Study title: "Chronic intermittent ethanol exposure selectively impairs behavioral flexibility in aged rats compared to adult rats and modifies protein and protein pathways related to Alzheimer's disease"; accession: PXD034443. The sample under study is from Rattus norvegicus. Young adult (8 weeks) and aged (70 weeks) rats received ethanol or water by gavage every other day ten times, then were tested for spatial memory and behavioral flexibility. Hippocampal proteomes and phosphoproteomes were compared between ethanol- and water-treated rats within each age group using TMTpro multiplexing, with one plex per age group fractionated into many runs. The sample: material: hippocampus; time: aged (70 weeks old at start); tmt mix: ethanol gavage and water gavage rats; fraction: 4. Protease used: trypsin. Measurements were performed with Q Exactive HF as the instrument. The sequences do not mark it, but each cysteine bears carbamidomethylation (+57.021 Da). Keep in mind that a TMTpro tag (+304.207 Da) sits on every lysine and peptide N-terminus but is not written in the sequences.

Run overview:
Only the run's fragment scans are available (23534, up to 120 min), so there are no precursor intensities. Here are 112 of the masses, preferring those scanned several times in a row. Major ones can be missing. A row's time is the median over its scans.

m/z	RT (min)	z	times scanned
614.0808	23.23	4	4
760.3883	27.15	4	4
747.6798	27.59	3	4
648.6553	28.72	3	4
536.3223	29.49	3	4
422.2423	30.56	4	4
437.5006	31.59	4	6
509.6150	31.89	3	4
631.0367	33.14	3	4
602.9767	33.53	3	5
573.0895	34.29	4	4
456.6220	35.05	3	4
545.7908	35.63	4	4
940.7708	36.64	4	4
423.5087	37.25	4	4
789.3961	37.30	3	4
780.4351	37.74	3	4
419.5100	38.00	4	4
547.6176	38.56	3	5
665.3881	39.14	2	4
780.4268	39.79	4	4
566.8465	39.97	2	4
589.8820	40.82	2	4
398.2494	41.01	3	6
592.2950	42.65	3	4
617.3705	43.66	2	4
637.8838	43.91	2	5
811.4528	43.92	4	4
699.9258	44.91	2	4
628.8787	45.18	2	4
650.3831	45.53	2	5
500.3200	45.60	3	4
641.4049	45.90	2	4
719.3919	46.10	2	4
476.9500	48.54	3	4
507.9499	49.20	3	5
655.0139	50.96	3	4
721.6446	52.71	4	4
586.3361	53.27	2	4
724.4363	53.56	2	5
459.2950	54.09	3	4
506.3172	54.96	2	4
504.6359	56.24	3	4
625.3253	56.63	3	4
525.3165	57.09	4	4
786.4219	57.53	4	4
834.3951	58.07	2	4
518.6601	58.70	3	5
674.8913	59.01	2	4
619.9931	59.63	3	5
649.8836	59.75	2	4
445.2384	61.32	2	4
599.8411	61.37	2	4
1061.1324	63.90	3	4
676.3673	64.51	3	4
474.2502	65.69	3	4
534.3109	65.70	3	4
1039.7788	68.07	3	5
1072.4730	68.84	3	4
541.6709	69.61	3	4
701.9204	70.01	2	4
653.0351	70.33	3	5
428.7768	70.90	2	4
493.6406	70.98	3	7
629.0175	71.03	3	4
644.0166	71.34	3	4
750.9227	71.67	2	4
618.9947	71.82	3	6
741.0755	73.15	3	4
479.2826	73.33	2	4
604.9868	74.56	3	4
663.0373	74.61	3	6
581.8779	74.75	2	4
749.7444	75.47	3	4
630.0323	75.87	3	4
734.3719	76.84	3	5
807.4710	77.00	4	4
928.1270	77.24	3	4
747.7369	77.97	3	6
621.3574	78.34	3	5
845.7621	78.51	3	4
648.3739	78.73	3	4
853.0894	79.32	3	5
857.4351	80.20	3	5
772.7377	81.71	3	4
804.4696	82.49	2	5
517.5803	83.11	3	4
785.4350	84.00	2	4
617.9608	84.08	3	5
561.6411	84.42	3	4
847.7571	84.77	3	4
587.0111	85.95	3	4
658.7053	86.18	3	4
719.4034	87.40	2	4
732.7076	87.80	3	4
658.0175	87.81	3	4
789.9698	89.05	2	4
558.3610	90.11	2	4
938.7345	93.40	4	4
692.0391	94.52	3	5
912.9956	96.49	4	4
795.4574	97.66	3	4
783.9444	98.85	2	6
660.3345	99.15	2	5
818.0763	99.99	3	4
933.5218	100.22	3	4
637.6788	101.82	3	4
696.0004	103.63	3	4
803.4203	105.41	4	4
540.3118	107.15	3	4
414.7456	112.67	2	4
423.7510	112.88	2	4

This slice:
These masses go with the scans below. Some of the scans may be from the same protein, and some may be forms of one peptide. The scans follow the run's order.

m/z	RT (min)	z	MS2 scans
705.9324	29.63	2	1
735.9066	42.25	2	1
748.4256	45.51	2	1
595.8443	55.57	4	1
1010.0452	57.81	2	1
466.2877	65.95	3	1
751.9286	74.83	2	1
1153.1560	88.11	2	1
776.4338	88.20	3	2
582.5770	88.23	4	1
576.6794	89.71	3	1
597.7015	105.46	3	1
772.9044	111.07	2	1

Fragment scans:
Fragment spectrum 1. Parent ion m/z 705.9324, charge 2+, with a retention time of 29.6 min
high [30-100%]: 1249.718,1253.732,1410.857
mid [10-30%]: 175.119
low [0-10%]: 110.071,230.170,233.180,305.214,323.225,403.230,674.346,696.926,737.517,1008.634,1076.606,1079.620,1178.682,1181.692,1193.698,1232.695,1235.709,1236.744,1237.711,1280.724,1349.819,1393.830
Annotated peaks: 175.12 (y1 +R), 403.23 (y3 +LD), 674.35 (y6 +AAE), 737.52 (b1 +K), 1008.63 (b4 +AAE), 1236.74 (b6 +LD), 696.93 (p-H2O 2+), 1410.86 (p), 305.21 (cleaved tag)
Possible identities:
#1 KAAELDR, probability 90%
From: Secretory carrier-associated membrane protein 1 (Scamp1, P56603)

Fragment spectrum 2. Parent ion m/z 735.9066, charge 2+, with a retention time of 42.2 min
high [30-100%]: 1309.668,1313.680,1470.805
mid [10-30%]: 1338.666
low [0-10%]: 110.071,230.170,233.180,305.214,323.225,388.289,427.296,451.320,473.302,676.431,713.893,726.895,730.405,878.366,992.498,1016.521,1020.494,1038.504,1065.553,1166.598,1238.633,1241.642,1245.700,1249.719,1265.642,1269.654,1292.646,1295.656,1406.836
Annotated peaks: 451.32 (y1 +K), 1065.55 (y7), 1020.49 (b7), 992.50 (a7), 726.90 (p-H2O 2+), 1470.81 (p), 305.21 (cleaved tag)
Possible identities:
#1 TTGASFEK with a sodium ion in place of a proton (+21.982 Da); the site is not settled, probability 35%
#2 something unlisted, probability 65%
From: Secretory carrier-associated membrane protein 1 (Scamp1, P56603), if the peptide is right

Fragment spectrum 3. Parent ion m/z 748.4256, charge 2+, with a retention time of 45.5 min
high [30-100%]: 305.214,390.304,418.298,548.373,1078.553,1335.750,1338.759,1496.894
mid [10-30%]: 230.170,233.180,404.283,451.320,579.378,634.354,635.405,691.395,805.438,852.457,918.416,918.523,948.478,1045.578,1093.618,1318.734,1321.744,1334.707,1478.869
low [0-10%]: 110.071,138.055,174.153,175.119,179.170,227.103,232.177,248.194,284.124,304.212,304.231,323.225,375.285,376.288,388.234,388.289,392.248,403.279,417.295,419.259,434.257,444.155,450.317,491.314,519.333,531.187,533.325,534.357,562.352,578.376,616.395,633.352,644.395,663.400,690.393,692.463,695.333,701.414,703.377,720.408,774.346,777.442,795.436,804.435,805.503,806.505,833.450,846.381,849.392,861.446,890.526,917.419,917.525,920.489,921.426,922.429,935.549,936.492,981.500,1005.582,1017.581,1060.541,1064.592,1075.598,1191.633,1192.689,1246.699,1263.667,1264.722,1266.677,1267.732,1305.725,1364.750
Annotated peaks: 451.32 (y1 +K), 548.37 (y2 +P), 635.41 (y3 +S), 795.44 (y4 +C), 852.46 (y5 +G), 981.50 (y6 +E), 1078.55 (y7 +P), 418.30 (b1 +L), 644.40 (b3 +PE), 701.41 (b4 +G), 861.45 (b5 +C), 948.48 (b6 +S), 1060.54 (y7-H2O), 390.30 (a1), 616.40 (a3), 833.45 (a5), 920.49 (a6), 284.12 (internal-PEG), 444.16 (internal-PEGC), 531.19 (internal-PEGCS), 305.21 (cleaved tag)
Possible identities:
#1 LPEGCSPK, probability 99%
From: Mitochondrial ribosomal protein S18A (Mrps18a, Q6PDU2)
Likely co-fragmented peptide: VSAENLQK, charge 2, m/z 748.95; its peaks: 491.31 (b2), 562.35 (b3), 579.38 (y2), 691.40 (b4), 692.46 (y3), 805.44 (b5), 806.51 (y4), 918.52 (b6), 935.55 (y5), 1093.62 (y7)

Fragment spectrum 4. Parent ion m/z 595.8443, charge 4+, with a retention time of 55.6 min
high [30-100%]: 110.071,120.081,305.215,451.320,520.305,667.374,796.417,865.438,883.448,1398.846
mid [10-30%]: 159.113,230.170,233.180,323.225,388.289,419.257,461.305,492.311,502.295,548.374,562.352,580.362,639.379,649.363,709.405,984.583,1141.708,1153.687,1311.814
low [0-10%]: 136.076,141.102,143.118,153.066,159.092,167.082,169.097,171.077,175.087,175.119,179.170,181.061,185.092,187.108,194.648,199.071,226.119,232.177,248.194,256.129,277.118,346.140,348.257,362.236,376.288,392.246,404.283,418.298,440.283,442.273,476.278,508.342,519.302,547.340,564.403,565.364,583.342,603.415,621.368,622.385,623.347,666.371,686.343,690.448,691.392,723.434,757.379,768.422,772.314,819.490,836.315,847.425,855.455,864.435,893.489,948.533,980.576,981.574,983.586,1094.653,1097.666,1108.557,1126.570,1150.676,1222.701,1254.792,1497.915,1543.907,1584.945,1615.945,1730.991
Annotated peaks: 451.32 (y1 +K), 580.36 (y2 +E), 709.41 (y3 +E), 1141.71 (y4 +K), 1254.79 (y5 +I), 1311.81 (y6 +G), 1398.85 (y7 +S), 1497.92 (y8 +V), 1584.95 (y9 +S), 362.24 (b1 +G), 419.26 (b2 +G), 520.31 (b3 +T), 667.37 (b4 +F), 796.42 (b5 +E), 883.45 (b6 +S), 1126.57 (b9 +VSG), 562.35 (y2-H2O), 691.39 (y3-H2O), 502.30 (b3-H2O), 649.36 (b4-H2O), 865.44 (b6-H2O), 1108.56 (b9-H2O), 492.31 (a3), 639.38 (a4), 768.42 (a5), 855.46 (a6), 159.11 (internal-SV-CO), 169.10 (internal-SV-H2O), 187.11 (internal-SV), 277.12 (internal-FE), 603.42 (internal-GIK), 690.45 (internal-SGIK), 120.08 (immonium F), 305.22 (cleaved tag)
Possible identities:
#1 GGTFESVSGIKEEK, probability 99%
From: G-protein coupled receptor-associated sorting protein 1 (Gprasp1, Q920R4)

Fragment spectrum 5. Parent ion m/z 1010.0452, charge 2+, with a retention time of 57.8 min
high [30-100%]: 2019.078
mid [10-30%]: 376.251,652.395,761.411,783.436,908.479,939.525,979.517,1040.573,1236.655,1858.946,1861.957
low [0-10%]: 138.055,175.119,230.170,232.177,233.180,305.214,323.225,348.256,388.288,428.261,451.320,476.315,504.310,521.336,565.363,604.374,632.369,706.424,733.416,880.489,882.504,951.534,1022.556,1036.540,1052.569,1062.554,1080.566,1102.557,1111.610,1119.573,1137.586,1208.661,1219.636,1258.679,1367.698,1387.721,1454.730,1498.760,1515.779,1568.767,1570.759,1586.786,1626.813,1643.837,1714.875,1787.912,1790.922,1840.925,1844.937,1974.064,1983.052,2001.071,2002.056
Annotated peaks: 451.32 (y1 +K), 565.36 (y2 +N), 652.40 (y3 +S), 783.44 (y4 +M), 882.50 (y5 +V), 939.53 (y6 +G), 1040.57 (y7 +T), 1111.61 (y8 +A), 1258.68 (y9 +F), 1387.72 (y10 +E), 1515.78 (y11 +Q), 1643.84 (y12 +Q), 376.25 (b1 +A), 504.31 (b2 +Q), 632.37 (b3 +Q), 761.41 (b4 +E), 908.48 (b5 +F), 979.52 (b6 +A), 1080.57 (b7 +T), 1137.59 (b8 +G), 1236.66 (b9 +V), 1367.70 (b10 +M), 1454.73 (b11 +S), 1568.77 (b12 +N), 1022.56 (y7-H2O), 1498.76 (y11-NH3), 1626.81 (y12-NH3), 1062.55 (b7-H2O), 1119.57 (b8-H2O), 1219.64 (b9-NH3), 348.26 (a1), 476.32 (a2), 604.37 (a3), 733.42 (a4), 880.49 (a5), 1052.57 (a7), 1208.66 (a9), 2019.08 (p), 305.21 (cleaved tag)
Possible identities:
#1 AQQEFATGVMSNK, probability 99%
From: Secretory carrier-associated membrane protein 1 (Scamp1, P56603)

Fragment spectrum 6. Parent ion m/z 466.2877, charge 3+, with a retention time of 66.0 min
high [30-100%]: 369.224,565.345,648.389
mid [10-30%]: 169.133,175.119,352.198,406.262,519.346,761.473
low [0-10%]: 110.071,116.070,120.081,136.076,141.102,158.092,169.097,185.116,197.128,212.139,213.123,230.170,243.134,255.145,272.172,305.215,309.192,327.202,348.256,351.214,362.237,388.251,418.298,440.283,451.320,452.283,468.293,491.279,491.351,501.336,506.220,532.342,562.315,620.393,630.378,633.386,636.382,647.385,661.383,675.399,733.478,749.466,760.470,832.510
Annotated peaks: 175.12 (y1 +R), 272.17 (y2 +P), 369.22 (y3 +P), 185.12 (y3 2+), 468.29 (y4 +V), 565.35 (y5 +P), 636.38 (y6 +A), 749.47 (y7 +L), 406.26 (b1 +T), 519.35 (b2 +L), 648.39 (b3 +E), 761.47 (b4 +L), 832.51 (b5 +A), 158.09 (y1-NH3), 255.15 (y2-NH3), 351.21 (y3-H2O), 352.20 (y3-NH3), 501.34 (b2-H2O), 630.38 (b3-H2O), 491.35 (a2), 620.39 (a3), 733.48 (a4), 141.10 (internal-AP-CO), 169.10 (internal-AP), 169.13 (internal-PV-CO), 197.13 (internal-PV), 243.13 (internal-LE), 305.22 (cleaved tag)
Possible identities:
#1 TLELAPVPPR, probability 99%
From: Disks large-associated protein 3 (Dlgap3, P97838)

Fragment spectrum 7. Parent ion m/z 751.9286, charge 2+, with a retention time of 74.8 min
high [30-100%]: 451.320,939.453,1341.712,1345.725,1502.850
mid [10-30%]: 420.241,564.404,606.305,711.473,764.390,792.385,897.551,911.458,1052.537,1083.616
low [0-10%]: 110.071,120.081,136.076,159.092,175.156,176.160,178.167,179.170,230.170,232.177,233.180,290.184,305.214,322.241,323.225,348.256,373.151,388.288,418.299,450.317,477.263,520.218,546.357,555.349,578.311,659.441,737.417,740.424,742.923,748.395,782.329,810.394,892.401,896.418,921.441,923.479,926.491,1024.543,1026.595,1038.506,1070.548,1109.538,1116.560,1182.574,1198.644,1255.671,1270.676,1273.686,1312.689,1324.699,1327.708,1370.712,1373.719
Annotated peaks: 451.32 (y1 +K), 564.40 (y2 +I), 711.47 (y3 +F), 897.55 (y4 +W), 1026.60 (y5 +E), 1083.62 (y6 +G), 420.24 (b1 +D), 477.26 (b2 +G), 606.31 (b3 +E), 792.39 (b4 +W), 939.45 (b5 +F), 1052.54 (b6 +I), 921.44 (b5-H2O), 578.31 (a3), 764.39 (a4), 911.46 (a5), 1024.54 (a6), 742.92 (p-H2O 2+), 1502.85 (p), 373.15 (internal-GEW), 520.22 (internal-GEWF), 120.08 (immonium F), 159.09 (immonium W), 305.21 (cleaved tag)
Possible identities:
#1 DGEWFIK, probability 99%
From: Disks large-associated protein 3 (Dlgap3, P97838)

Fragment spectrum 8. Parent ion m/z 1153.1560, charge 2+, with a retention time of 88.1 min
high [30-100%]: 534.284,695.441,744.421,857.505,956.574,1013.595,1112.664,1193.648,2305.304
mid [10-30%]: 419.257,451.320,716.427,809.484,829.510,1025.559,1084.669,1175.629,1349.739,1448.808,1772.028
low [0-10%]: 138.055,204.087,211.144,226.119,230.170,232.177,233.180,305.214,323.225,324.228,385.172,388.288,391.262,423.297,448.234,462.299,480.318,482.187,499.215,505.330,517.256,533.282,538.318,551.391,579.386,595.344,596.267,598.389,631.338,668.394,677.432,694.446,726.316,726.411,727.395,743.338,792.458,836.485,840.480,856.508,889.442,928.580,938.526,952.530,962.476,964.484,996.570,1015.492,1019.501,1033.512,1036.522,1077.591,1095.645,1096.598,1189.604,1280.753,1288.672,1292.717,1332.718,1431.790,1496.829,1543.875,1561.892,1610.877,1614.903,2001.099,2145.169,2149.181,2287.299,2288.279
Annotated peaks: 451.32 (y1 +K), 598.39 (y2 +F), 695.44 (y3 +P), 809.48 (y4 +N), 938.53 (y5 +E), 1025.56 (y6 +S), 1096.60 (y7 +A), 1193.65 (y8 +P), 1292.72 (y9 +V), 1349.74 (y10 +G), 1448.81 (y11 +V), 1561.89 (y12 +L), 1772.03 (y14 +PL), 419.26 (b1 +N), 534.28 (b2 +D), 631.34 (b3 +P), 744.42 (b4 +L), 857.51 (b5 +L), 956.57 (b6 +V), 1013.60 (b7 +G), 1112.66 (b8 +V), 1280.75 (b10 +PA), 1496.83 (b12 +SE), 1610.88 (b13 +N), 677.43 (y3-H2O), 792.46 (y4-NH3), 1175.63 (y8-H2O), 1332.72 (y10-NH3), 1431.79 (y11-NH3), 1543.88 (y12-H2O), 517.26 (b2-NH3), 726.41 (b4-H2O), 727.40 (b4-NH3), 840.48 (b5-NH3), 996.57 (b7-NH3), 1095.65 (b8-NH3), 391.26 (a1), 716.43 (a4), 829.51 (a5), 928.58 (a6), 1084.67 (a8), 2305.30 (p), 211.14 (internal-PL), 324.23 (internal-PLL), 385.17 (internal-PASE), 423.30 (internal-PLLV), 480.32 (internal-PLLVG), 499.22 (internal-PASEN), 579.39 (internal-PLLVGV), 596.27 (internal-PASENP), 305.21 (cleaved tag)
Possible identities:
#1 NDPLLVGVPASENPFK, probability 99%
From: Guanine nucleotide-binding protein G(I)/G(S)/G(O) subunit gamma-7 (Gng7, P43425)

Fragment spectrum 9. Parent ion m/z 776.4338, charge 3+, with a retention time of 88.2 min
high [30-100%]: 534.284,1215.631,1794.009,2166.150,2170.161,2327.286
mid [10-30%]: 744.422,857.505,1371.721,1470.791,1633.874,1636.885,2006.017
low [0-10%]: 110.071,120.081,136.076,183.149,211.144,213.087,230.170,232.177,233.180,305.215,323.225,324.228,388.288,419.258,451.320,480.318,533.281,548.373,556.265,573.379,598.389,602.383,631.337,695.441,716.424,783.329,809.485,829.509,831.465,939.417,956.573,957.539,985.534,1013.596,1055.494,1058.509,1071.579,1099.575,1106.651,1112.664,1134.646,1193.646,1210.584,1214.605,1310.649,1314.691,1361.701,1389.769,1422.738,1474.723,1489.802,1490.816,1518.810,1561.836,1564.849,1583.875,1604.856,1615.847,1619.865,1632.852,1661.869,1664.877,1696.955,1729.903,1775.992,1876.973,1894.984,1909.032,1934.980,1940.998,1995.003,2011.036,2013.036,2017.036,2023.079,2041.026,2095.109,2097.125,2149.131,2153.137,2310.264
Against scan 8, this peptide measures about 21.98 Da heavier. Shared peaks include scan 8's b5, b6, b7, b8, y1, y2, y3 and y4. Moved by the same mass: scan 8's b12 to 1518.81, b13 to 1632.85, y8 to 1215.63, y9 to 1314.69, y10 to 1371.72.
Annotated peaks: 451.32 (y1 +K), 598.39 (y2 +F), 695.44 (y3 +P), 809.49 (y4 +N), 1215.63 (y8), 1314.69 (y9 +V), 1371.72 (y10 +G), 1470.79 (y11 +V), 1583.88 (y12 +L), 1696.96 (y13 +L), 1794.01 (y14 +P), 1909.03 (y15 +D), 419.26 (b1 +N), 534.28 (b2 +D), 631.34 (b3 +P), 744.42 (b4 +L), 857.51 (b5 +L), 956.57 (b6 +V), 1013.60 (b7 +G), 1112.66 (b8 +V), 1518.81 (b12), 1632.85 (b13 +N), 1729.90 (b14 +P), 1876.97 (b15 +F), 1775.99 (y14-H2O), 716.42 (a4), 829.51 (a5), 1490.82 (a12), 1604.86 (a13), 2327.29 (p), 324.23 (internal-PLL), 480.32 (internal-PLLVG), 120.08 (immonium F), 305.22 (cleaved tag)
Possible identities:
#1 NDPLLVGVPASENPFK and a sodium ion in place of a proton (+21.982 Da), position not fixed by the fragments, probability 90%
From: Guanine nucleotide-binding protein G(I)/G(S)/G(O) subunit gamma-7 (Gng7, P43425)

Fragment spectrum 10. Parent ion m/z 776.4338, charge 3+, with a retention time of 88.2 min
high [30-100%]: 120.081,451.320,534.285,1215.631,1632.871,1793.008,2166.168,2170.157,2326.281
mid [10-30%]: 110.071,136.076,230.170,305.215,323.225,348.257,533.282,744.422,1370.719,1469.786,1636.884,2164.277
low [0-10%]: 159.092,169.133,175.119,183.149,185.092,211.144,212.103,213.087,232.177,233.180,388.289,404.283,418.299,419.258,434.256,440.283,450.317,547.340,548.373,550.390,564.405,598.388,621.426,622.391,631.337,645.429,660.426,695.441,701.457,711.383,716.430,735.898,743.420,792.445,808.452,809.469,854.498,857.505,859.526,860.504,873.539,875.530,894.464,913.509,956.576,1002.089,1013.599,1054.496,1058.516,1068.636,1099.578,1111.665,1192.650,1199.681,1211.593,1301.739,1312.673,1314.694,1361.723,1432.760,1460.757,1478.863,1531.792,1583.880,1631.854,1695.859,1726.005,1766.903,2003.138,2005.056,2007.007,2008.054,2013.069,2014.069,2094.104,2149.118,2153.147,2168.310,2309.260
Same precursor as scan 9 and at about the same time. Shared peaks include scan 9's b6, b7, y1, y2, y3, y8, y9 and y12.
Annotated peaks: 451.32 (y1 +K), 598.39 (y2 +F), 695.44 (y3 +P), 1215.63 (y8), 1314.69 (y9 +V), 735.90 (y11 2+ +VG), 1583.88 (y12 +L), 792.45 (y12 2+), 419.26 (b1 +N), 534.29 (b2 +D), 631.34 (b3 +P), 744.42 (b4 +L), 857.51 (b5 +L), 956.58 (b6 +V), 1013.60 (b7 +G), 716.43 (a4), 120.08 (immonium F), 305.22 (cleaved tag)
Possible identities:
#1 NDPLLVGVPASENPFK, carrying a sodium ion in place of a proton (+21.982 Da) at an undetermined site, probability 90%
From: Guanine nucleotide-binding protein G(I)/G(S)/G(O) subunit gamma-7 (Gng7, P43425)

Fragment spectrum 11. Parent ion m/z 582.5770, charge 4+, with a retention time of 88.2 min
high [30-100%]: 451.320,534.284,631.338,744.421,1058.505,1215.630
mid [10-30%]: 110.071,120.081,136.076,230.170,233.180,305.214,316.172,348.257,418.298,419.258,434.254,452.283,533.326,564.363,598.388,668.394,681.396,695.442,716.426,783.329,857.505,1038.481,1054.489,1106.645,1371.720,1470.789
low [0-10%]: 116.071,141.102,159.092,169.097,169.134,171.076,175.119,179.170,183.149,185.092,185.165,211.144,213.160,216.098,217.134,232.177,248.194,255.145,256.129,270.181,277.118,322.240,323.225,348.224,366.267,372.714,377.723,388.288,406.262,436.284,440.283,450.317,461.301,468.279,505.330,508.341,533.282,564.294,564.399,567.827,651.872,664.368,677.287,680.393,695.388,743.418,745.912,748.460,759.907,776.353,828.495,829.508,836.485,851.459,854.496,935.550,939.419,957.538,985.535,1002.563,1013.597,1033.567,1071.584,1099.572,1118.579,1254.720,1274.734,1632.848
Same neutral mass as scan 9, in a different charge state and at about the same time. Recurring here: scan 9's b7, b13, y1, y2, y3, y8, y10 and y11.
Annotated peaks: 451.32 (y1 +K), 598.39 (y2 +F), 695.44 (y3 +P), 348.22 (y3 2+), 1118.58 (y7), 1215.63 (y8 +P), 1371.72 (y10 +GV), 1470.79 (y11 +V), 419.26 (b1 +N), 534.28 (b2 +D), 631.34 (b3 +P), 744.42 (b4 +L), 857.51 (b5 +L), 1013.60 (b7 +VG), 1632.85 (b13), 716.43 (a4), 829.51 (a5), 141.10 (internal-PA-CO), 169.10 (internal-PA), 183.15 (internal-PL-CO), 185.17 (internal-LV-CO), 211.14 (internal-PL), 213.16 (internal-LV), 256.13 (internal-PAS), 270.18 (internal-LVG), 120.08 (immonium F), 305.21 (cleaved tag)
Possible identities:
#1 NDPLLVGVPASENPFK with a sodium ion in place of a proton (+21.982 Da) (unlocalised), probability 90%
From: Guanine nucleotide-binding protein G(I)/G(S)/G(O) subunit gamma-7 (Gng7, P43425)

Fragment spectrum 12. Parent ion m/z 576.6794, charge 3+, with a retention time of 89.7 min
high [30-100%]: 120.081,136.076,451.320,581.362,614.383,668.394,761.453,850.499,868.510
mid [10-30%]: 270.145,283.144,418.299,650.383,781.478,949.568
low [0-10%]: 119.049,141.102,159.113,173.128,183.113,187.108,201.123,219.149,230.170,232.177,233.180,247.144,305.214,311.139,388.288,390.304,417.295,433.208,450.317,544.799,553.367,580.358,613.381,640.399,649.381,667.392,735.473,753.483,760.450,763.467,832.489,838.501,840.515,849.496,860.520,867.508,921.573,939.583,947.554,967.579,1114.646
Annotated peaks: 451.32 (y1 +K), 614.38 (y2 +Y), 761.45 (y3 +F), 860.52 (y4 +V), 947.55 (y5 +S), 418.30 (b1 +L), 581.36 (b2 +Y), 668.39 (b3 +S), 781.48 (b4 +L), 868.51 (b5 +S), 967.58 (b6 +V), 1114.65 (b7 +F), 650.38 (b3-H2O), 763.47 (b4-H2O), 850.50 (b5-H2O), 949.57 (b6-H2O), 390.30 (a1), 553.37 (a2), 640.40 (a3), 753.48 (a4), 840.52 (a5), 939.58 (a6), 159.11 (internal-SV-CO), 173.13 (internal-SL-CO), 183.11 (internal-SL-H2O), 187.11 (internal-SV), 201.12 (internal-SL), 219.15 (internal-VF-CO), 247.14 (internal-VF), 283.14 (internal-FY-CO), 311.14 (internal-FY), 120.08 (immonium F), 136.08 (immonium Y), 305.21 (cleaved tag)
Possible identities:
#1 LYSLSVFYK, probability 99%
From: Synaptobrevin homolog YKT6 (Ykt6, Q5EGY4)

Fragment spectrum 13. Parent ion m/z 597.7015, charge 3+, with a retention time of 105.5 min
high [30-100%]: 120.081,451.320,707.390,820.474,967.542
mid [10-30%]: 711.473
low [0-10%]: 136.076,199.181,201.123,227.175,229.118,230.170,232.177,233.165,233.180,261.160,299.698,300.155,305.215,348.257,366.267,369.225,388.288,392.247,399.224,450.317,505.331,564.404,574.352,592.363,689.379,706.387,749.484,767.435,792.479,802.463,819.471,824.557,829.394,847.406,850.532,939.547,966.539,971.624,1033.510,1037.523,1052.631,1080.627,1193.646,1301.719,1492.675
Annotated peaks: 451.32 (y1 +K), 299.70 (y2 2+ +F), 711.47 (y3 +L), 824.56 (y4 +L), 971.62 (y5 +F), 392.25 (b1 +S), 505.33 (b2 +L), 592.36 (b3 +S), 707.39 (b4 +D), 820.47 (b5 +I), 967.54 (b6 +F), 1080.63 (b7 +L), 574.35 (b3-H2O), 689.38 (b4-H2O), 802.46 (b5-H2O), 792.48 (a5), 939.55 (a6), 1052.63 (a7), 199.18 (internal-LL-CO), 201.12 (internal-LS), 227.18 (internal-LL), 229.12 (internal-DI), 233.17 (internal-IF-CO), 261.16 (internal-IF), 120.08 (immonium F), 305.22 (cleaved tag)
Possible identities:
#1 SLSDIFLLFK, probability 99%
From: Translation initiation factor eIF2 assembly protein (Cdc123, Q62834)

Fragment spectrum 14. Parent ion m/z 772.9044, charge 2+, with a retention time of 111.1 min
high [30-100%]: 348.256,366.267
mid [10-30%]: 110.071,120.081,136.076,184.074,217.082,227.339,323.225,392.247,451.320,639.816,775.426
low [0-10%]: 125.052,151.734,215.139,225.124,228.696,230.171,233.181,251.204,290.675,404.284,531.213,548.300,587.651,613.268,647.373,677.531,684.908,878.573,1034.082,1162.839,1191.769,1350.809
Annotated peaks: nothing assigned
Possible identities: no peptide assigned

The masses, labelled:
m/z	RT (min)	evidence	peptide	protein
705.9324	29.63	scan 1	KAAELDR	Scamp1
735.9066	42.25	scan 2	TTGASFEK and a sodium ion in place of a proton (+21.982 Da), position not fixed by the fragments (only a guess)	Scamp1, if the peptide is right
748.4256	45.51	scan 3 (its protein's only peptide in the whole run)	LPEGCSPK	Mrps18a (rests on one peptide)
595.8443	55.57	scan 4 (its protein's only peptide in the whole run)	GGTFESVSGIKEEK	Gprasp1 (rests on one peptide)
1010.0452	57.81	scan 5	AQQEFATGVMSNK	Scamp1
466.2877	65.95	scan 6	TLELAPVPPR	Dlgap3
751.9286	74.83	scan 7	DGEWFIK	Dlgap3
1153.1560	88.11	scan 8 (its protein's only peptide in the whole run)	NDPLLVGVPASENPFK	Gng7 (rests on one peptide)
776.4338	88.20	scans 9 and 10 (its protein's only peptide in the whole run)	NDPLLVGVPASENPFK and a sodium ion in place of a proton (+21.982 Da), position not fixed by the fragments	Gng7 (rests on one peptide)
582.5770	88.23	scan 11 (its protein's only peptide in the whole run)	NDPLLVGVPASENPFK and a sodium ion in place of a proton (+21.982 Da), position not fixed by the fragments	Gng7 (rests on one peptide)
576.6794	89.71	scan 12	LYSLSVFYK	Ykt6
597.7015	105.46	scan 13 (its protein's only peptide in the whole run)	SLSDIFLLFK	Cdc123 (rests on one peptide)
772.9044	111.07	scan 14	unknown	-

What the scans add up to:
- Scans 1 and 5: 2 peptides of Secretory carrier-associated membrane protein 1 (Scamp1, P56603). These scans cover residues 97-103 and 299-311 of its 338 residues. Scan 2 may belong here too.
- Scans 6 and 7: 2 peptides of Disks large-associated protein 3 (Dlgap3, P97838). These scans cover residues 592-601 and 792-798 of its 977 residues.